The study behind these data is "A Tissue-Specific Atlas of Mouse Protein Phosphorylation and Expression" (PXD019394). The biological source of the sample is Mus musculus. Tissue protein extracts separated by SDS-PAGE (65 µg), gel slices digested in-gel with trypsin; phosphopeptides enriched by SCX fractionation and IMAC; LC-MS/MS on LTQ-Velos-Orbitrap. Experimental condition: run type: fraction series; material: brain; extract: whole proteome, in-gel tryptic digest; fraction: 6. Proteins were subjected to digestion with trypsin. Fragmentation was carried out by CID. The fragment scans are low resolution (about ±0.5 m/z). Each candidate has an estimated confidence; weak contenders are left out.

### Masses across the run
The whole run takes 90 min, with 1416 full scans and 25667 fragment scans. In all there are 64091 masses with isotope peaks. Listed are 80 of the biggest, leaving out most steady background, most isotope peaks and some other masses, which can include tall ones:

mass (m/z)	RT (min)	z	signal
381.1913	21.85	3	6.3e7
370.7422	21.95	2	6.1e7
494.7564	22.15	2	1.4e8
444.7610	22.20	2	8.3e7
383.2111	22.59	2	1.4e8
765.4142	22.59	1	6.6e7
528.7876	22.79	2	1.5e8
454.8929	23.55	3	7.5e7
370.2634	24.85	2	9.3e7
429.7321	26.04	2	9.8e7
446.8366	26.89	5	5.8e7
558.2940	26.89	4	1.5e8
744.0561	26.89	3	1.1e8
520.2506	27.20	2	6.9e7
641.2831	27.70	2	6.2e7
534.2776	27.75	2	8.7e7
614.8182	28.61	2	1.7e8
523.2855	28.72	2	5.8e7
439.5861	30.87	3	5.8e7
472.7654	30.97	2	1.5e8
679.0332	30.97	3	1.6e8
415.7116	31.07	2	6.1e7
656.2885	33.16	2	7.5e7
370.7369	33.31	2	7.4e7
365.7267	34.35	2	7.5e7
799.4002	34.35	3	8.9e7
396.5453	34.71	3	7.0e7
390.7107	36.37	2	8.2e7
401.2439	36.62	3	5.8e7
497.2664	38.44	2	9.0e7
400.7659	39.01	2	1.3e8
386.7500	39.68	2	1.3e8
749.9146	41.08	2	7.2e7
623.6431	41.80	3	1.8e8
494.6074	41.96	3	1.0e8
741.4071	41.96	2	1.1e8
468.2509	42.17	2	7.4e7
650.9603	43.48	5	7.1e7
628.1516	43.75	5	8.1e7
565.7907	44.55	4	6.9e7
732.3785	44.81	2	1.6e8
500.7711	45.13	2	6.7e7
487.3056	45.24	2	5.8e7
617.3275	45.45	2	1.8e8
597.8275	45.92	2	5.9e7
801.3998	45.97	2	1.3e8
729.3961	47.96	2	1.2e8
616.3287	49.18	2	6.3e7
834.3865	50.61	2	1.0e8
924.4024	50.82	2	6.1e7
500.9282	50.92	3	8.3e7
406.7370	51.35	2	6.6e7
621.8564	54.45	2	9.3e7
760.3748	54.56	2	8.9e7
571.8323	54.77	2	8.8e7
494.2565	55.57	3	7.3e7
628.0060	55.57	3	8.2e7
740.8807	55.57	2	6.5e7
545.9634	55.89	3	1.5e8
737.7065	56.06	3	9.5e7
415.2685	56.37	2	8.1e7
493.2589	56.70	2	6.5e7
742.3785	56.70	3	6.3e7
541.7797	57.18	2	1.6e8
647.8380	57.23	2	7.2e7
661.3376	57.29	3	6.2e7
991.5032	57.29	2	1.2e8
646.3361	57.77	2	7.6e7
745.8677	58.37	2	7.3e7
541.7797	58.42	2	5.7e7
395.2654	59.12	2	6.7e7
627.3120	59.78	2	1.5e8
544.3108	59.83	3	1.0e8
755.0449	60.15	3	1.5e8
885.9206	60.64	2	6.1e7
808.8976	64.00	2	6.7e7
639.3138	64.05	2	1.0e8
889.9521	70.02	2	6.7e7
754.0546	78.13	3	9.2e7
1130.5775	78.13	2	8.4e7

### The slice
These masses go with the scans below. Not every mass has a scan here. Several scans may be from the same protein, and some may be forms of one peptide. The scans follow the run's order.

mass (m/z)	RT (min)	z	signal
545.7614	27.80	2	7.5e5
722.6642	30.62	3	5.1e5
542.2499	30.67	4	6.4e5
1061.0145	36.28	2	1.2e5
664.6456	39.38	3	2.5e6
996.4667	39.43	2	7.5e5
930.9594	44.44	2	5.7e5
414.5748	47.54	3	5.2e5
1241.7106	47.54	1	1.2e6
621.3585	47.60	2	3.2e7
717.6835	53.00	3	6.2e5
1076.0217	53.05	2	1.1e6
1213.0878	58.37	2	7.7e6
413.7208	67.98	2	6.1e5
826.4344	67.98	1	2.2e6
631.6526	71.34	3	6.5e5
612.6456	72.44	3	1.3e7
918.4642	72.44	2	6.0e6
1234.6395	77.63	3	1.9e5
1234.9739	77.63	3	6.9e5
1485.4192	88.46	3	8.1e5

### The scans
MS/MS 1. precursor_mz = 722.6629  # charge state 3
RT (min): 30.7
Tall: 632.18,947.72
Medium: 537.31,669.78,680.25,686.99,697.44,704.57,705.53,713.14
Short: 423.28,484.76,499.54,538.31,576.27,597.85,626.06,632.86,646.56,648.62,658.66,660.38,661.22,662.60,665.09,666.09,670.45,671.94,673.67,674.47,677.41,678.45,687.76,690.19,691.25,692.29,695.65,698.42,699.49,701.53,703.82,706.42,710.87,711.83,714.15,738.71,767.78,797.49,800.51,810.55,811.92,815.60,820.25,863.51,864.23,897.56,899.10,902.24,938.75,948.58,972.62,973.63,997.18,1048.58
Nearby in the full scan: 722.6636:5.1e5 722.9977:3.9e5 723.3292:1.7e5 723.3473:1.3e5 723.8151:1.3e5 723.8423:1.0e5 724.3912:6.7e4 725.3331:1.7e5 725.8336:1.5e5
Peptide matches: {"AGGSPASYHGSPEASLC(+57.02)PQHR": 0.99}
Peak annotations:
y17 2+	947.72
y17 3+	632.18
y12 2+	669.78
y5	697.44
y4	537.31
y5-NH3 or y19 3+	680.25
y15 2+	863.51
y10 2+	597.85
y14 2+	820.25
y13 2+	738.71
y4 M+1	538.31
y16 2+	899.10
y7	897.56
y5 M+1	698.42

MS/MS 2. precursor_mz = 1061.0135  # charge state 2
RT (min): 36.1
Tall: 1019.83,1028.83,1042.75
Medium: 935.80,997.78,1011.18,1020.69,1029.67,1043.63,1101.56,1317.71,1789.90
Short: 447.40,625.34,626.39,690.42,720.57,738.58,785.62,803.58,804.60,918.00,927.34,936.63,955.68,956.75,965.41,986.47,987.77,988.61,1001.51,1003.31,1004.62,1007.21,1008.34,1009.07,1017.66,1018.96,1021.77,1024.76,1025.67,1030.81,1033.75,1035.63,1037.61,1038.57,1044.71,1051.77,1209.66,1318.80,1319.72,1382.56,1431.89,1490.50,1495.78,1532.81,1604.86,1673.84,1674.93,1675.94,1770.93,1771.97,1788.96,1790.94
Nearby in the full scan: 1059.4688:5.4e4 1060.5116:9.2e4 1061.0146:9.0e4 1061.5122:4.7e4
Peptide matches: {"LHTTGDLTM(+15.99)DTDLTAAN(+0.98)GKK as its M+1 isotope": 0.60, "another sequence or form": 0.40}
Peak annotations:
y10	1019.83
y10 M+1	1020.69
y18 2+	935.80
b10	1101.56
b17 M+1	1789.90
b12	1317.71
b17	1788.96
y8	803.58
b16 M+1	1674.93
b19 2+	987.77
precursor-H2O 2+	1051.77
b17-H2O	1770.93
b16	1673.84
b6	625.34
y8-H2O	785.62
b9	986.47
y7	690.42
y14	1495.78
b12 M+1	1318.80
y4	447.40
y8 M+1	804.60
b7-H2O	720.57
b7	738.58

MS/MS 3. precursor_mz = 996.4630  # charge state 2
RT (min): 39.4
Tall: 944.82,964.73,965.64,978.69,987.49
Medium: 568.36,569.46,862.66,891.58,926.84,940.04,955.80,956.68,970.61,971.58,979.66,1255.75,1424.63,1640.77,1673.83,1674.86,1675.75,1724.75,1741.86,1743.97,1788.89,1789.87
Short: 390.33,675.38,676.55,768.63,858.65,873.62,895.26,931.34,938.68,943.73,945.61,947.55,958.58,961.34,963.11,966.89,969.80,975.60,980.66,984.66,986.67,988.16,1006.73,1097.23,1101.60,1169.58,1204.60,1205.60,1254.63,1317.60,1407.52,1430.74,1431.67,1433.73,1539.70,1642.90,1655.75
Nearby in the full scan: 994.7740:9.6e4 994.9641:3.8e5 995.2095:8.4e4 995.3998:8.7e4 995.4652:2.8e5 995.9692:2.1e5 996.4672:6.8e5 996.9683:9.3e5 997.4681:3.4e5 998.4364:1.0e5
Peptide matches: {"LHTTGDLTM(+15.99)DTDLTAAN(+0.98)GK": 0.95}
Peak annotations:
precursor-H2O 2+	987.49
y11-H2O 2+	568.36
b17	1788.89
y9	891.58
b16	1673.83
y17	1741.86
b16 M+1	1674.86
b17 M+1	1789.87
y16	1640.77
y18 2+	940.04
b9	986.67
y12	1254.63
b10	1101.60
y15	1539.70
y7	675.38
y4	390.33
b12	1317.60
b13	1430.74
b16-H2O	1655.75
a9	958.58

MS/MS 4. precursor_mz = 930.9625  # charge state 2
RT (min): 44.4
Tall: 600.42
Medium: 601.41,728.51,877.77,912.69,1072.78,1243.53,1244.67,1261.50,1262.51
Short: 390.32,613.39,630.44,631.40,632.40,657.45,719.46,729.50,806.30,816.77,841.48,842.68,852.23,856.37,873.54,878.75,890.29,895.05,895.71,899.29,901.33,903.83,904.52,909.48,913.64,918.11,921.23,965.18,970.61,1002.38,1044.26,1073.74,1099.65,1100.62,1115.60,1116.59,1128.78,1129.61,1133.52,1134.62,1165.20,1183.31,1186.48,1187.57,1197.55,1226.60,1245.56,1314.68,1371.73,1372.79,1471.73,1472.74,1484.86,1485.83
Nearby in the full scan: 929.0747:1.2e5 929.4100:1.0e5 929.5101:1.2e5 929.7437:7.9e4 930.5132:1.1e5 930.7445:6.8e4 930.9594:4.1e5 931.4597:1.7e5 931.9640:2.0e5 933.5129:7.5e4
Peptide matches: {"TGAM(+15.99)LGQSEELQPLSQR": 0.99}
Peak annotations:
y5	600.42
b12	1261.50
y6	728.51
b12-H2O	1243.53
b12-H2O M+1	1244.67
b12 M+1	1262.51
y5 M+1	601.41
y10	1186.48
y7	841.48
y12	1371.73
b11	1133.52
b14	1471.73
y10 M+1	1187.57
y8	970.61
y9	1099.65
y6 M+1	729.50
y12 M+1	1372.79
y13	1484.86
b11-H2O	1115.60
y9 M+1	1100.62
b10-H2O	1002.38
b14 M+1	1472.74
b11 M+1	1134.62
y11	1314.68
y3	390.32
b9-H2O	873.54
y13 M+1	1485.83
b7-H2O	657.45

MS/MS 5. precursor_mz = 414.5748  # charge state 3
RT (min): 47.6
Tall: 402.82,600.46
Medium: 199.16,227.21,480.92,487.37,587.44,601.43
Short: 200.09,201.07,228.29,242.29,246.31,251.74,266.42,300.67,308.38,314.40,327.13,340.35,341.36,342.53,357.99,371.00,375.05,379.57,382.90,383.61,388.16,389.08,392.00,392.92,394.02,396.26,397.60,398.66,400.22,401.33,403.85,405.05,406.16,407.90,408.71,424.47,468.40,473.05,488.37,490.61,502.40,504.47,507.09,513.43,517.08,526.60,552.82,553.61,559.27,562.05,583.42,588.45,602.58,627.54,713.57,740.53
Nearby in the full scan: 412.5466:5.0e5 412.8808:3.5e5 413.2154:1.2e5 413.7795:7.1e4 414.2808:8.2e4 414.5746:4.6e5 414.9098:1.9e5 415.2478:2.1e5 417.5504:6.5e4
Peptide matches: {"TPTTILLTPER": 0.90}
Peak annotations:
b2	199.16
y3 or b4	401.33
y9-H2O 2+	513.43
y4	502.40
b6	627.54
b7	740.53
y5 2+	308.38

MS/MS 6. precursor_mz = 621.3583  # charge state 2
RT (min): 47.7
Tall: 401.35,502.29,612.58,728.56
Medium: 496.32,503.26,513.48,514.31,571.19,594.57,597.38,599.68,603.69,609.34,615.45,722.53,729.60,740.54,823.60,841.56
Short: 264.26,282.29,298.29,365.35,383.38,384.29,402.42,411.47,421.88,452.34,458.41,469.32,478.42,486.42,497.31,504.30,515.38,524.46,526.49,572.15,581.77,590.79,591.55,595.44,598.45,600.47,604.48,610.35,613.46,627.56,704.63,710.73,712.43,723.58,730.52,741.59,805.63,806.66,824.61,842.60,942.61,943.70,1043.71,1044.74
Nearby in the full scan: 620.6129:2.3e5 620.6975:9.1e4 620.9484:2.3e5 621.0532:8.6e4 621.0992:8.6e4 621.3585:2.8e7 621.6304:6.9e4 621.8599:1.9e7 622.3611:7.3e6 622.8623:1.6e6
The same neutral mass as scan 5, at another charge and at about the same time. Recurring here: scan 5's b6, b7 and y4.
Peptide matches: {"TPTTILLTPER": 0.99}
Peak annotations:
y6	728.56
y4	502.29
precursor-H2O 2+	612.58
y3 or b4	401.35
y6 M+1	729.60
y7	841.56
b5-H2O	496.32
b7-H2O	722.53
b7	740.54
b5	514.31
y10 2+	571.19
y5	615.45
y4 M+1	503.26
b8-H2O or y7-H2O	823.60
b6-H2O	609.34
y5-H2O	597.38
y9	1043.71
y7 M+1	842.60
y8	942.61
b5-H2O M+1	497.31
b7-H2O M+1	723.58
b5 M+1	515.38
b6-H2O M+1	610.35
y8 M+1	943.70
a5	486.42
b7 M+1	741.59
b6	627.56
b3-H2O	282.29
y9 M+1	1044.74

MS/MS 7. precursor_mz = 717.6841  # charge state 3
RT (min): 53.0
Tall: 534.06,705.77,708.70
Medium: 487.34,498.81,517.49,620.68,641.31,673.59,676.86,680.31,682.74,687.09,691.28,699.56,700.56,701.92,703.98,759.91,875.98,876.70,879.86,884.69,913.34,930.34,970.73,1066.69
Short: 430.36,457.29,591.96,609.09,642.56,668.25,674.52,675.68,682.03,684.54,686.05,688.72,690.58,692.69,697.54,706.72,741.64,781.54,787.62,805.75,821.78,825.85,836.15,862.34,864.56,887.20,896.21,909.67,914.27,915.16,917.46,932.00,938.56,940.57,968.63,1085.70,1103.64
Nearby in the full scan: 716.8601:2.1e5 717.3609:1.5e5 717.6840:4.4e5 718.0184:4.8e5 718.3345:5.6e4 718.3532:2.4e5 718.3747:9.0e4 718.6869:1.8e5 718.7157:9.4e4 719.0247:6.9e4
Peptide matches: {"WEIAAAAAETAPTSTYSSPAR": 0.90}
Peak annotations:
y10 2+	534.06
y10	1066.69
y6	680.31
y5	517.49
b11	1085.70
b12 2+	591.96
y4	430.36
y7	781.54
b14 2+	686.05
b13 2+ or b6	642.56
y13 2+	684.54

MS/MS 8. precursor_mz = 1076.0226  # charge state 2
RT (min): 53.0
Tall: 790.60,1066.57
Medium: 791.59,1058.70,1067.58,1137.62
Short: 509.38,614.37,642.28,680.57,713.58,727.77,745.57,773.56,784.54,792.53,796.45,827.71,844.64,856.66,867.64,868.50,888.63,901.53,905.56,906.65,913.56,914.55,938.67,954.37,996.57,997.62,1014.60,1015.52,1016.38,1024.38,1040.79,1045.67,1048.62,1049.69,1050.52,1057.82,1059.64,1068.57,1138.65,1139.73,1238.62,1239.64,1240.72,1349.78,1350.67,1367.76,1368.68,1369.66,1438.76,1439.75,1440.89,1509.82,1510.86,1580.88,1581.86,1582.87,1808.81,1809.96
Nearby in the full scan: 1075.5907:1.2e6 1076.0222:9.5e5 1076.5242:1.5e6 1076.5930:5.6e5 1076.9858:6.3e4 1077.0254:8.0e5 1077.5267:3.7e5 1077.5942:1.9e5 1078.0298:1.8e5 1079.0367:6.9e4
Peptide matches: {"WEIAAAAAETAPTSTYSSPAR": 0.99}
Peak annotations:
y10	1066.57
y11	1137.62
y12	1238.62
y11 M+1	1138.65
y12 M+1	1239.64
y13	1367.76
b10	1014.60
y14	1438.76
b9	913.56
b10-H2O	996.57
y15 M+1	1510.86
y15	1509.82
b7	713.58
b8	784.54
y14 M+1	1439.75
y13 M+1	1368.68
b10-H2O M+1	997.62
y8	868.50
b10 M+1	1015.52
y10-H2O	1048.62
y16	1580.88
b6	642.28
y13-H2O	1349.78
b9 M+1	914.55
y6	680.57
b18	1808.81
y16 M+1	1581.86
b18 M+1	1809.96
a6	614.37

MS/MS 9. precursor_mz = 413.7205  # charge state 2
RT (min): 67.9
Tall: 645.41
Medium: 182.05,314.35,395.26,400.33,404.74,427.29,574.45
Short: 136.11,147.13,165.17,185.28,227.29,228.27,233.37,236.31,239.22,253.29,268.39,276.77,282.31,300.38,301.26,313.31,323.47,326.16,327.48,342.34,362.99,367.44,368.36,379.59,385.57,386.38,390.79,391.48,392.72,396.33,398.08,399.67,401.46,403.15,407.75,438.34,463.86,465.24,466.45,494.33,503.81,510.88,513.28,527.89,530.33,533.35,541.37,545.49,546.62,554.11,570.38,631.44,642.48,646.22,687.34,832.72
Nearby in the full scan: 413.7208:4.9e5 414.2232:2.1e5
Peptide matches: {"ALEIFAY": 0.98}
Peak annotations:
b6	645.41
y3	400.33
b4	427.29
y1	182.05
b5	574.45
precursor-H2O 2+	404.74
b3	314.35
y2	253.29
y4	513.28
y1-NH3	165.17
immonium Y	136.11
b2	185.28
b6 M+1	646.22
y5	642.48
y3 M+1	401.46

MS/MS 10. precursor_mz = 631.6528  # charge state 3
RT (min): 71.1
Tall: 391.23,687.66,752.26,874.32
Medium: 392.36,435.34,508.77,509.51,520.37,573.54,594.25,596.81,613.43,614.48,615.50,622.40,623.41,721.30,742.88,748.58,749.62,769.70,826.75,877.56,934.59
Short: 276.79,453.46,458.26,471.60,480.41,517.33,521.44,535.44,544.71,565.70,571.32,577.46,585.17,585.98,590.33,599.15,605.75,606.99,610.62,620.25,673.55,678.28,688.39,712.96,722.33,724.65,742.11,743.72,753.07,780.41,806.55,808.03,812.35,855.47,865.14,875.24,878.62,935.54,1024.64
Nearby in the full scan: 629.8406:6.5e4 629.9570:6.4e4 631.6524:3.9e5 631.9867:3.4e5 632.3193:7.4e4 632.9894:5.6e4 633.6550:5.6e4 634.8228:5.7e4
Peptide matches: {"KIPNPD(+57.02)FFEDLEPFK": 0.65, "another sequence or form": 0.35}
Peak annotations:
b12 2+	752.26
y3	391.23
b14 2+	874.32
b11 2+	687.66
y13 2+	826.75
b8 2+	508.77
y4	520.37
b9 2+	573.54
y6	748.58
y7	877.56
y3 M+1	392.36
b7 2+ or b4-H2O	435.34
y8	1024.64
y4 M+1	521.44
y7 M+1	878.62
b4	453.46

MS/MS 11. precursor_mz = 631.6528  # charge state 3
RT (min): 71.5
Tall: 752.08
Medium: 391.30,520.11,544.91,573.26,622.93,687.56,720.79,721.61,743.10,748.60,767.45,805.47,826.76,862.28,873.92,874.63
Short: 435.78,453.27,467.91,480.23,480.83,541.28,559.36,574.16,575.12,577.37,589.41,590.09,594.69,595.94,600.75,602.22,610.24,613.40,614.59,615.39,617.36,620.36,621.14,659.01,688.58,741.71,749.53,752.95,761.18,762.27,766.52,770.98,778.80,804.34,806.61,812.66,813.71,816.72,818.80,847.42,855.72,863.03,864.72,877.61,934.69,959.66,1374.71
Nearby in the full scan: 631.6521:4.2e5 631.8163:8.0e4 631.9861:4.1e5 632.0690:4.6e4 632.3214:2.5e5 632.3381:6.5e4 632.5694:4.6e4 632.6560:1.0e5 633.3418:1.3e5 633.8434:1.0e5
Peptide matches: {"KIPNPDFFEDLE(+57.02)PFK": 0.60, "KIPNPDFFED(+57.02)LEPFK": 0.10, "KIPNPDFFE(+57.02)DLEPFK": 0.05, "another sequence or form": 0.25}
Localization is not certain.
Peak annotations for the leading candidate:
b12 2+	752.08
y3	391.30
b14 2+ or y14-H2O 2+	873.92
b9 2+	544.91
y6	805.47
y13 2+	826.76
y11 2+	720.79
b12-H2O 2+	743.10
y7	934.69
y7 2+	467.91
y4	577.37
b11 2+	659.01
b4	453.27
y8 2+	541.28
b10 2+	602.22
b7	812.66
b8	959.66
y6 M+1	806.61
b8 2+	480.23
y4-H2O	559.36

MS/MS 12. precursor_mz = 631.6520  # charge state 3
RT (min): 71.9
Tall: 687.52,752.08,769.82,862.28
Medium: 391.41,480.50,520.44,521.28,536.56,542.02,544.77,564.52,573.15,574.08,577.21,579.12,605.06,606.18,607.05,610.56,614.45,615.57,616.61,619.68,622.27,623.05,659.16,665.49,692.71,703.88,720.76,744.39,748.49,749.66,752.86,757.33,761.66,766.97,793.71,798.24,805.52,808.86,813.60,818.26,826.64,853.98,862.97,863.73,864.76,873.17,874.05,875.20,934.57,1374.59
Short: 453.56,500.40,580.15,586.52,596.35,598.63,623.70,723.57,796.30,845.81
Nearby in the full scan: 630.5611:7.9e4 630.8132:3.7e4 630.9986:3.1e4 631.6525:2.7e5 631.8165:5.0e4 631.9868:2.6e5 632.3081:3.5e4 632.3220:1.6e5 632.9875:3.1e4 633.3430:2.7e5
Peptide matches: {"KIPNPDFFE(+57.02)DLEPFK": 0.45, "KIPNPDFFED(+57.02)LEPFK": 0.25, "KIPNPDFFEDLE(+57.02)PFK": 0.05, "another sequence or form": 0.25}
Localization is not certain.
Peak annotations for the leading candidate:
b12 2+	752.08
b11 2+	687.52
b9 2+	573.15
y7	934.57
b8 2+	480.50
y3	391.41
y6	748.49
b14 2+	874.05
y4	520.44
y13 2+	826.64
b9-H2O 2+	564.52
b6	665.49
b4	453.56

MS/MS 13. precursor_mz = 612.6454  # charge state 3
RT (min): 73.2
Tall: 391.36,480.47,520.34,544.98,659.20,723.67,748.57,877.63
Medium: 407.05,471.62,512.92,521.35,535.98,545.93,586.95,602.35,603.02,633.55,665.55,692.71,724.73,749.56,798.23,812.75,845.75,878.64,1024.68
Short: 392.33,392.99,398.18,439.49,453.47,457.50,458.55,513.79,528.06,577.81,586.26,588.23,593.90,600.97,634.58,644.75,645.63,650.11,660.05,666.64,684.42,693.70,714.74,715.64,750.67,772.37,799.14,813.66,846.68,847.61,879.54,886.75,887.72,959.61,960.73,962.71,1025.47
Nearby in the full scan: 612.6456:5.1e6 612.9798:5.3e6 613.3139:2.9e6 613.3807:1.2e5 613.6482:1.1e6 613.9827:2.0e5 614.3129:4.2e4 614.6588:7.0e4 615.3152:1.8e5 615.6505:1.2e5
Peptide matches: {"KIPNPDFFEDLEPFK": 0.99}
Peak annotations:
b9 2+	544.98
b12 2+	723.67
b11 2+	659.20
y6	748.57
y3	391.36
y7	877.63
b8 2+	480.47
y4	520.34
b14 2+	845.75
y8 2+	512.92
b10 2+	602.35
y13 2+	798.23
b9-H2O 2+	535.98
y7 M+1	878.64
y11 2+	692.71
b7 2+	407.05
y8	1024.68
b6	665.55
y4 M+1	521.35
y5	633.55
y7 2+	439.49
b8	959.61
b11-H2O 2+	650.11
y3 M+1	392.33
b4	453.47

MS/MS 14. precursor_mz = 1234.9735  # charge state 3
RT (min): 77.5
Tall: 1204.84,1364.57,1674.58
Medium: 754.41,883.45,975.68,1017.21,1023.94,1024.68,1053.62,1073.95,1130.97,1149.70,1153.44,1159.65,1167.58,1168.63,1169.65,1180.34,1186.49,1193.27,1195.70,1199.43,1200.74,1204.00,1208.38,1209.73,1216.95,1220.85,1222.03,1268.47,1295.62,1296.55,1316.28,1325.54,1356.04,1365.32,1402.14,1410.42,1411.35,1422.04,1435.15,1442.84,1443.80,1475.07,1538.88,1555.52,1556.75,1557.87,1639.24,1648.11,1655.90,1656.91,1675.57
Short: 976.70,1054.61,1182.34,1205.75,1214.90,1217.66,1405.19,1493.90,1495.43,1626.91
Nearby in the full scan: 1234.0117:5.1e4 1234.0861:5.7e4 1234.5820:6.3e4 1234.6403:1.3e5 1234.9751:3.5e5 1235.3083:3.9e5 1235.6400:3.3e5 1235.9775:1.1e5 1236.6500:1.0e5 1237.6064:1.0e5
Peptide matches: {"LNKPFLFDTKPLIVQYEVNFQN(+0.98)GIEC(+57.02)GGAYVK": 0.40, "LNKPFLFDTKPLIVQ(+0.98)YEVNFQNGIEC(+57.02)GGAYVK": 0.15, "LNKPFLFDTKPLIVQYEVN(+0.98)FQNGIEC(+57.02)GGAYVK": 0.15, "LNKPFLFDTKPLIVQYEVNFQNGIEC(+57.02)GGAYVK as its M+1 isotope": 0.15, "another sequence or form": 0.15}
Peak annotations for the leading candidate:
y29 2+	1674.58
y24 2+	1364.57
b10	1204.84
b21 2+	1268.47
b18 2+	1073.95
b19 2+	1130.97
b8	975.68
b29 2+	1648.11
b22 2+	1325.54
y30 3+	1159.65
b26 2+	1555.52
y10	1053.62
y15	1656.91
y8	883.45
y7	754.41
y10 M+1	1054.61
b14	1626.91
b10 M+1	1205.75
b8 M+1	976.70

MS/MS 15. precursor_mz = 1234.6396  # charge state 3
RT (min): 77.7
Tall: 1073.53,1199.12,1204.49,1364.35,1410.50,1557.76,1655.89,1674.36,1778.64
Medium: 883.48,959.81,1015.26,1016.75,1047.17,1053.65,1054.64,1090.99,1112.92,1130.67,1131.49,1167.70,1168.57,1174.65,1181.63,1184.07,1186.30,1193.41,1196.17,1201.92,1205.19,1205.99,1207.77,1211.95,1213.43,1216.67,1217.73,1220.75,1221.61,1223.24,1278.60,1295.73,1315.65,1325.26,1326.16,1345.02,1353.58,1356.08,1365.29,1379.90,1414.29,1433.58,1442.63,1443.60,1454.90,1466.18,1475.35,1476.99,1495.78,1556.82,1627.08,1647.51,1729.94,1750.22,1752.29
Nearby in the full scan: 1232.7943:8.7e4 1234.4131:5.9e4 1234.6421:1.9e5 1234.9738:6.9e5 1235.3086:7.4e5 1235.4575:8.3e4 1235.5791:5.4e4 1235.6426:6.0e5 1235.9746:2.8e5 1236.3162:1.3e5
Peptide matches: {"LNKPFLFDTKPLIVQYEVNFQNGIEC(+57.02)GGAYVK": 0.90}
Peak annotations:
b24 2+	1410.50
b18 2+	1073.53
b31 2+	1778.64
y15	1655.89
b20 2+	1204.49
y24 2+	1364.35
b29 2+	1647.51
b31 3+	1186.30
b19 2+	1130.67
y14	1556.82
y10	1053.65
y11	1167.70
y12	1295.73
y8	883.48
y13	1442.63
b14	1627.08
y10 M+1	1054.64
b16 2+	959.81
y13 M+1	1443.60
y11 M+1	1168.57
b22 2+	1325.26
b17-H2O 2+	1015.26
b23-H2O 2+	1345.02

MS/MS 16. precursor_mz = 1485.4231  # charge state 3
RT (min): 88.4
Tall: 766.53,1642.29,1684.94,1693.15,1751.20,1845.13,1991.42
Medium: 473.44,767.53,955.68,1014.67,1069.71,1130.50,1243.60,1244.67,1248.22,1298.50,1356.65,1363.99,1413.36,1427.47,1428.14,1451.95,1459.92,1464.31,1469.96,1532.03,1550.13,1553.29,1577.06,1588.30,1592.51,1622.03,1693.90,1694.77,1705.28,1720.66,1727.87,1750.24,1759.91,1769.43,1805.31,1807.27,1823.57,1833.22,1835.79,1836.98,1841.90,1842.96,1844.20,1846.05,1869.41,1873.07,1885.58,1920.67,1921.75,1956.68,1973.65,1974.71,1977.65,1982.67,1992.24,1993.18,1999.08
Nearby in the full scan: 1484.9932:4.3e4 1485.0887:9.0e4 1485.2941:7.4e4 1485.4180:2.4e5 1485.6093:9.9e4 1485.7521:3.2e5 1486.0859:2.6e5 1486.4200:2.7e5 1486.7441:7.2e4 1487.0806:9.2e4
Peptide matches: {"THLYTLILNPDN(+0.98)SFEILVDQSVVNSGNLLNDM(+15.99)TPPVNPSR": 0.55, "THLYTLILNPDNSFEILVDQ(+0.98)SVVNSGNLLNDM(+15.99)TPPVNPSR": 0.10, "THLYTLILNPDNSFEILVDQSVVN(+0.98)SGNLLNDM(+15.99)TPPVNPSR": 0.05, "THLYTLILNPDNSFEILVDQSVVNSGNLLNDM(+15.99)TPPVNPSR as its M+1 isotope": 0.05, "another sequence or form": 0.25}
Peak annotations for the leading candidate:
b33 2+	1845.13
y7	766.53
b36 2+	1991.42
y31 2+	1693.15
b28 2+	1550.13
b9	1069.71
y33 2+	1807.27
y32 2+	1750.24
b16	1873.07
y17	1841.90
y11	1243.60
y7 M+1	767.53
y12	1356.65
b8	955.68
b26-H2O 2+	1427.47
y11 M+1	1244.67
b23-H2O 2+	1298.50
y9	1014.67
y16	1727.87
y39 3+ or y13-H2O	1451.95
y17 M+1	1842.96
b15	1759.91
y13	1469.96
y4	473.44
b36-H2O 2+	1982.67

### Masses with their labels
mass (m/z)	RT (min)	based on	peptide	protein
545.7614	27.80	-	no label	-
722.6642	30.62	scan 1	AGGSPASYHGSPEASLC(+57.02)PQHR	Epn2
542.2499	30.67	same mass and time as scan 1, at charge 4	AGGSPASYHGSPEASLC(+57.02)PQHR	Epn2
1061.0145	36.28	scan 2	LHTTGDLTM(+15.99)DTDLTAAN(+0.98)GKK as its M+1 isotope (uncertain)	Hspa12a, if the peptide is right
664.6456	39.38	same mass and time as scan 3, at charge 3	LHTTGDLTM(+15.99)DTDLTAAN(+0.98)GK	Hspa12a
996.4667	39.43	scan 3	LHTTGDLTM(+15.99)DTDLTAAN(+0.98)GK	Hspa12a
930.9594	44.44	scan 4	TGAM(+15.99)LGQSEELQPLSQR	Epn2
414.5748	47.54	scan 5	TPTTILLTPER	Hspa12a
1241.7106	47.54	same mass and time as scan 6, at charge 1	TPTTILLTPER	Hspa12a
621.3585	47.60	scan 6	TPTTILLTPER	Hspa12a
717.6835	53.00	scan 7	WEIAAAAAETAPTSTYSSPAR	a variant or close relative of Hspa12a
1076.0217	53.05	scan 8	WEIAAAAAETAPTSTYSSPAR	a variant or close relative of Hspa12a
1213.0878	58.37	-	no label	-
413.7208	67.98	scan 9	ALEIFAY	Hspa12a
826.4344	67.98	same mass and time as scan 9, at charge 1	ALEIFAY	Hspa12a
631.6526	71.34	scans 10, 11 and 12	KIPNPD(+57.02)FFEDLEPFK (uncertain)	Canx, if the peptide is right
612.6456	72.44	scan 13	KIPNPDFFEDLEPFK	Canx
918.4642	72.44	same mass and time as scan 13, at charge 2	KIPNPDFFEDLEPFK	Canx
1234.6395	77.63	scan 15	LNKPFLFDTKPLIVQYEVNFQNGIEC(+57.02)GGAYVK	Canx
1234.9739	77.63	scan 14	LNKPFLFDTKPLIVQYEVNFQN(+0.98)GIEC(+57.02)GGAYVK (modification uncertain)	Canx
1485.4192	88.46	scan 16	THLYTLILNPDN(+0.98)SFEILVDQSVVNSGNLLNDM(+15.99)TPPVNPSR (uncertain)	Canx, if the peptide is right

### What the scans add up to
- Scans 1 and 4: 2 peptides of MKIAA1065 protein (Epn2, Q69ZS5). These scans cover residues 207-244 of its 658 residues.
- Scans 3, 5, 6, 7, 8 and 9: 4 peptides of Heat shock 70 kDa protein 12A (Hspa12a, Q8K0U4) or of its close relatives. Scan 2 may belong here too.
- Scans 13, 14 and 15: 2 peptides of Calnexin (Canx, P35564). These scans cover residues 136-167 and 402-416 of its 591 residues. Scans 10, 11, 12 and 16 may belong here too.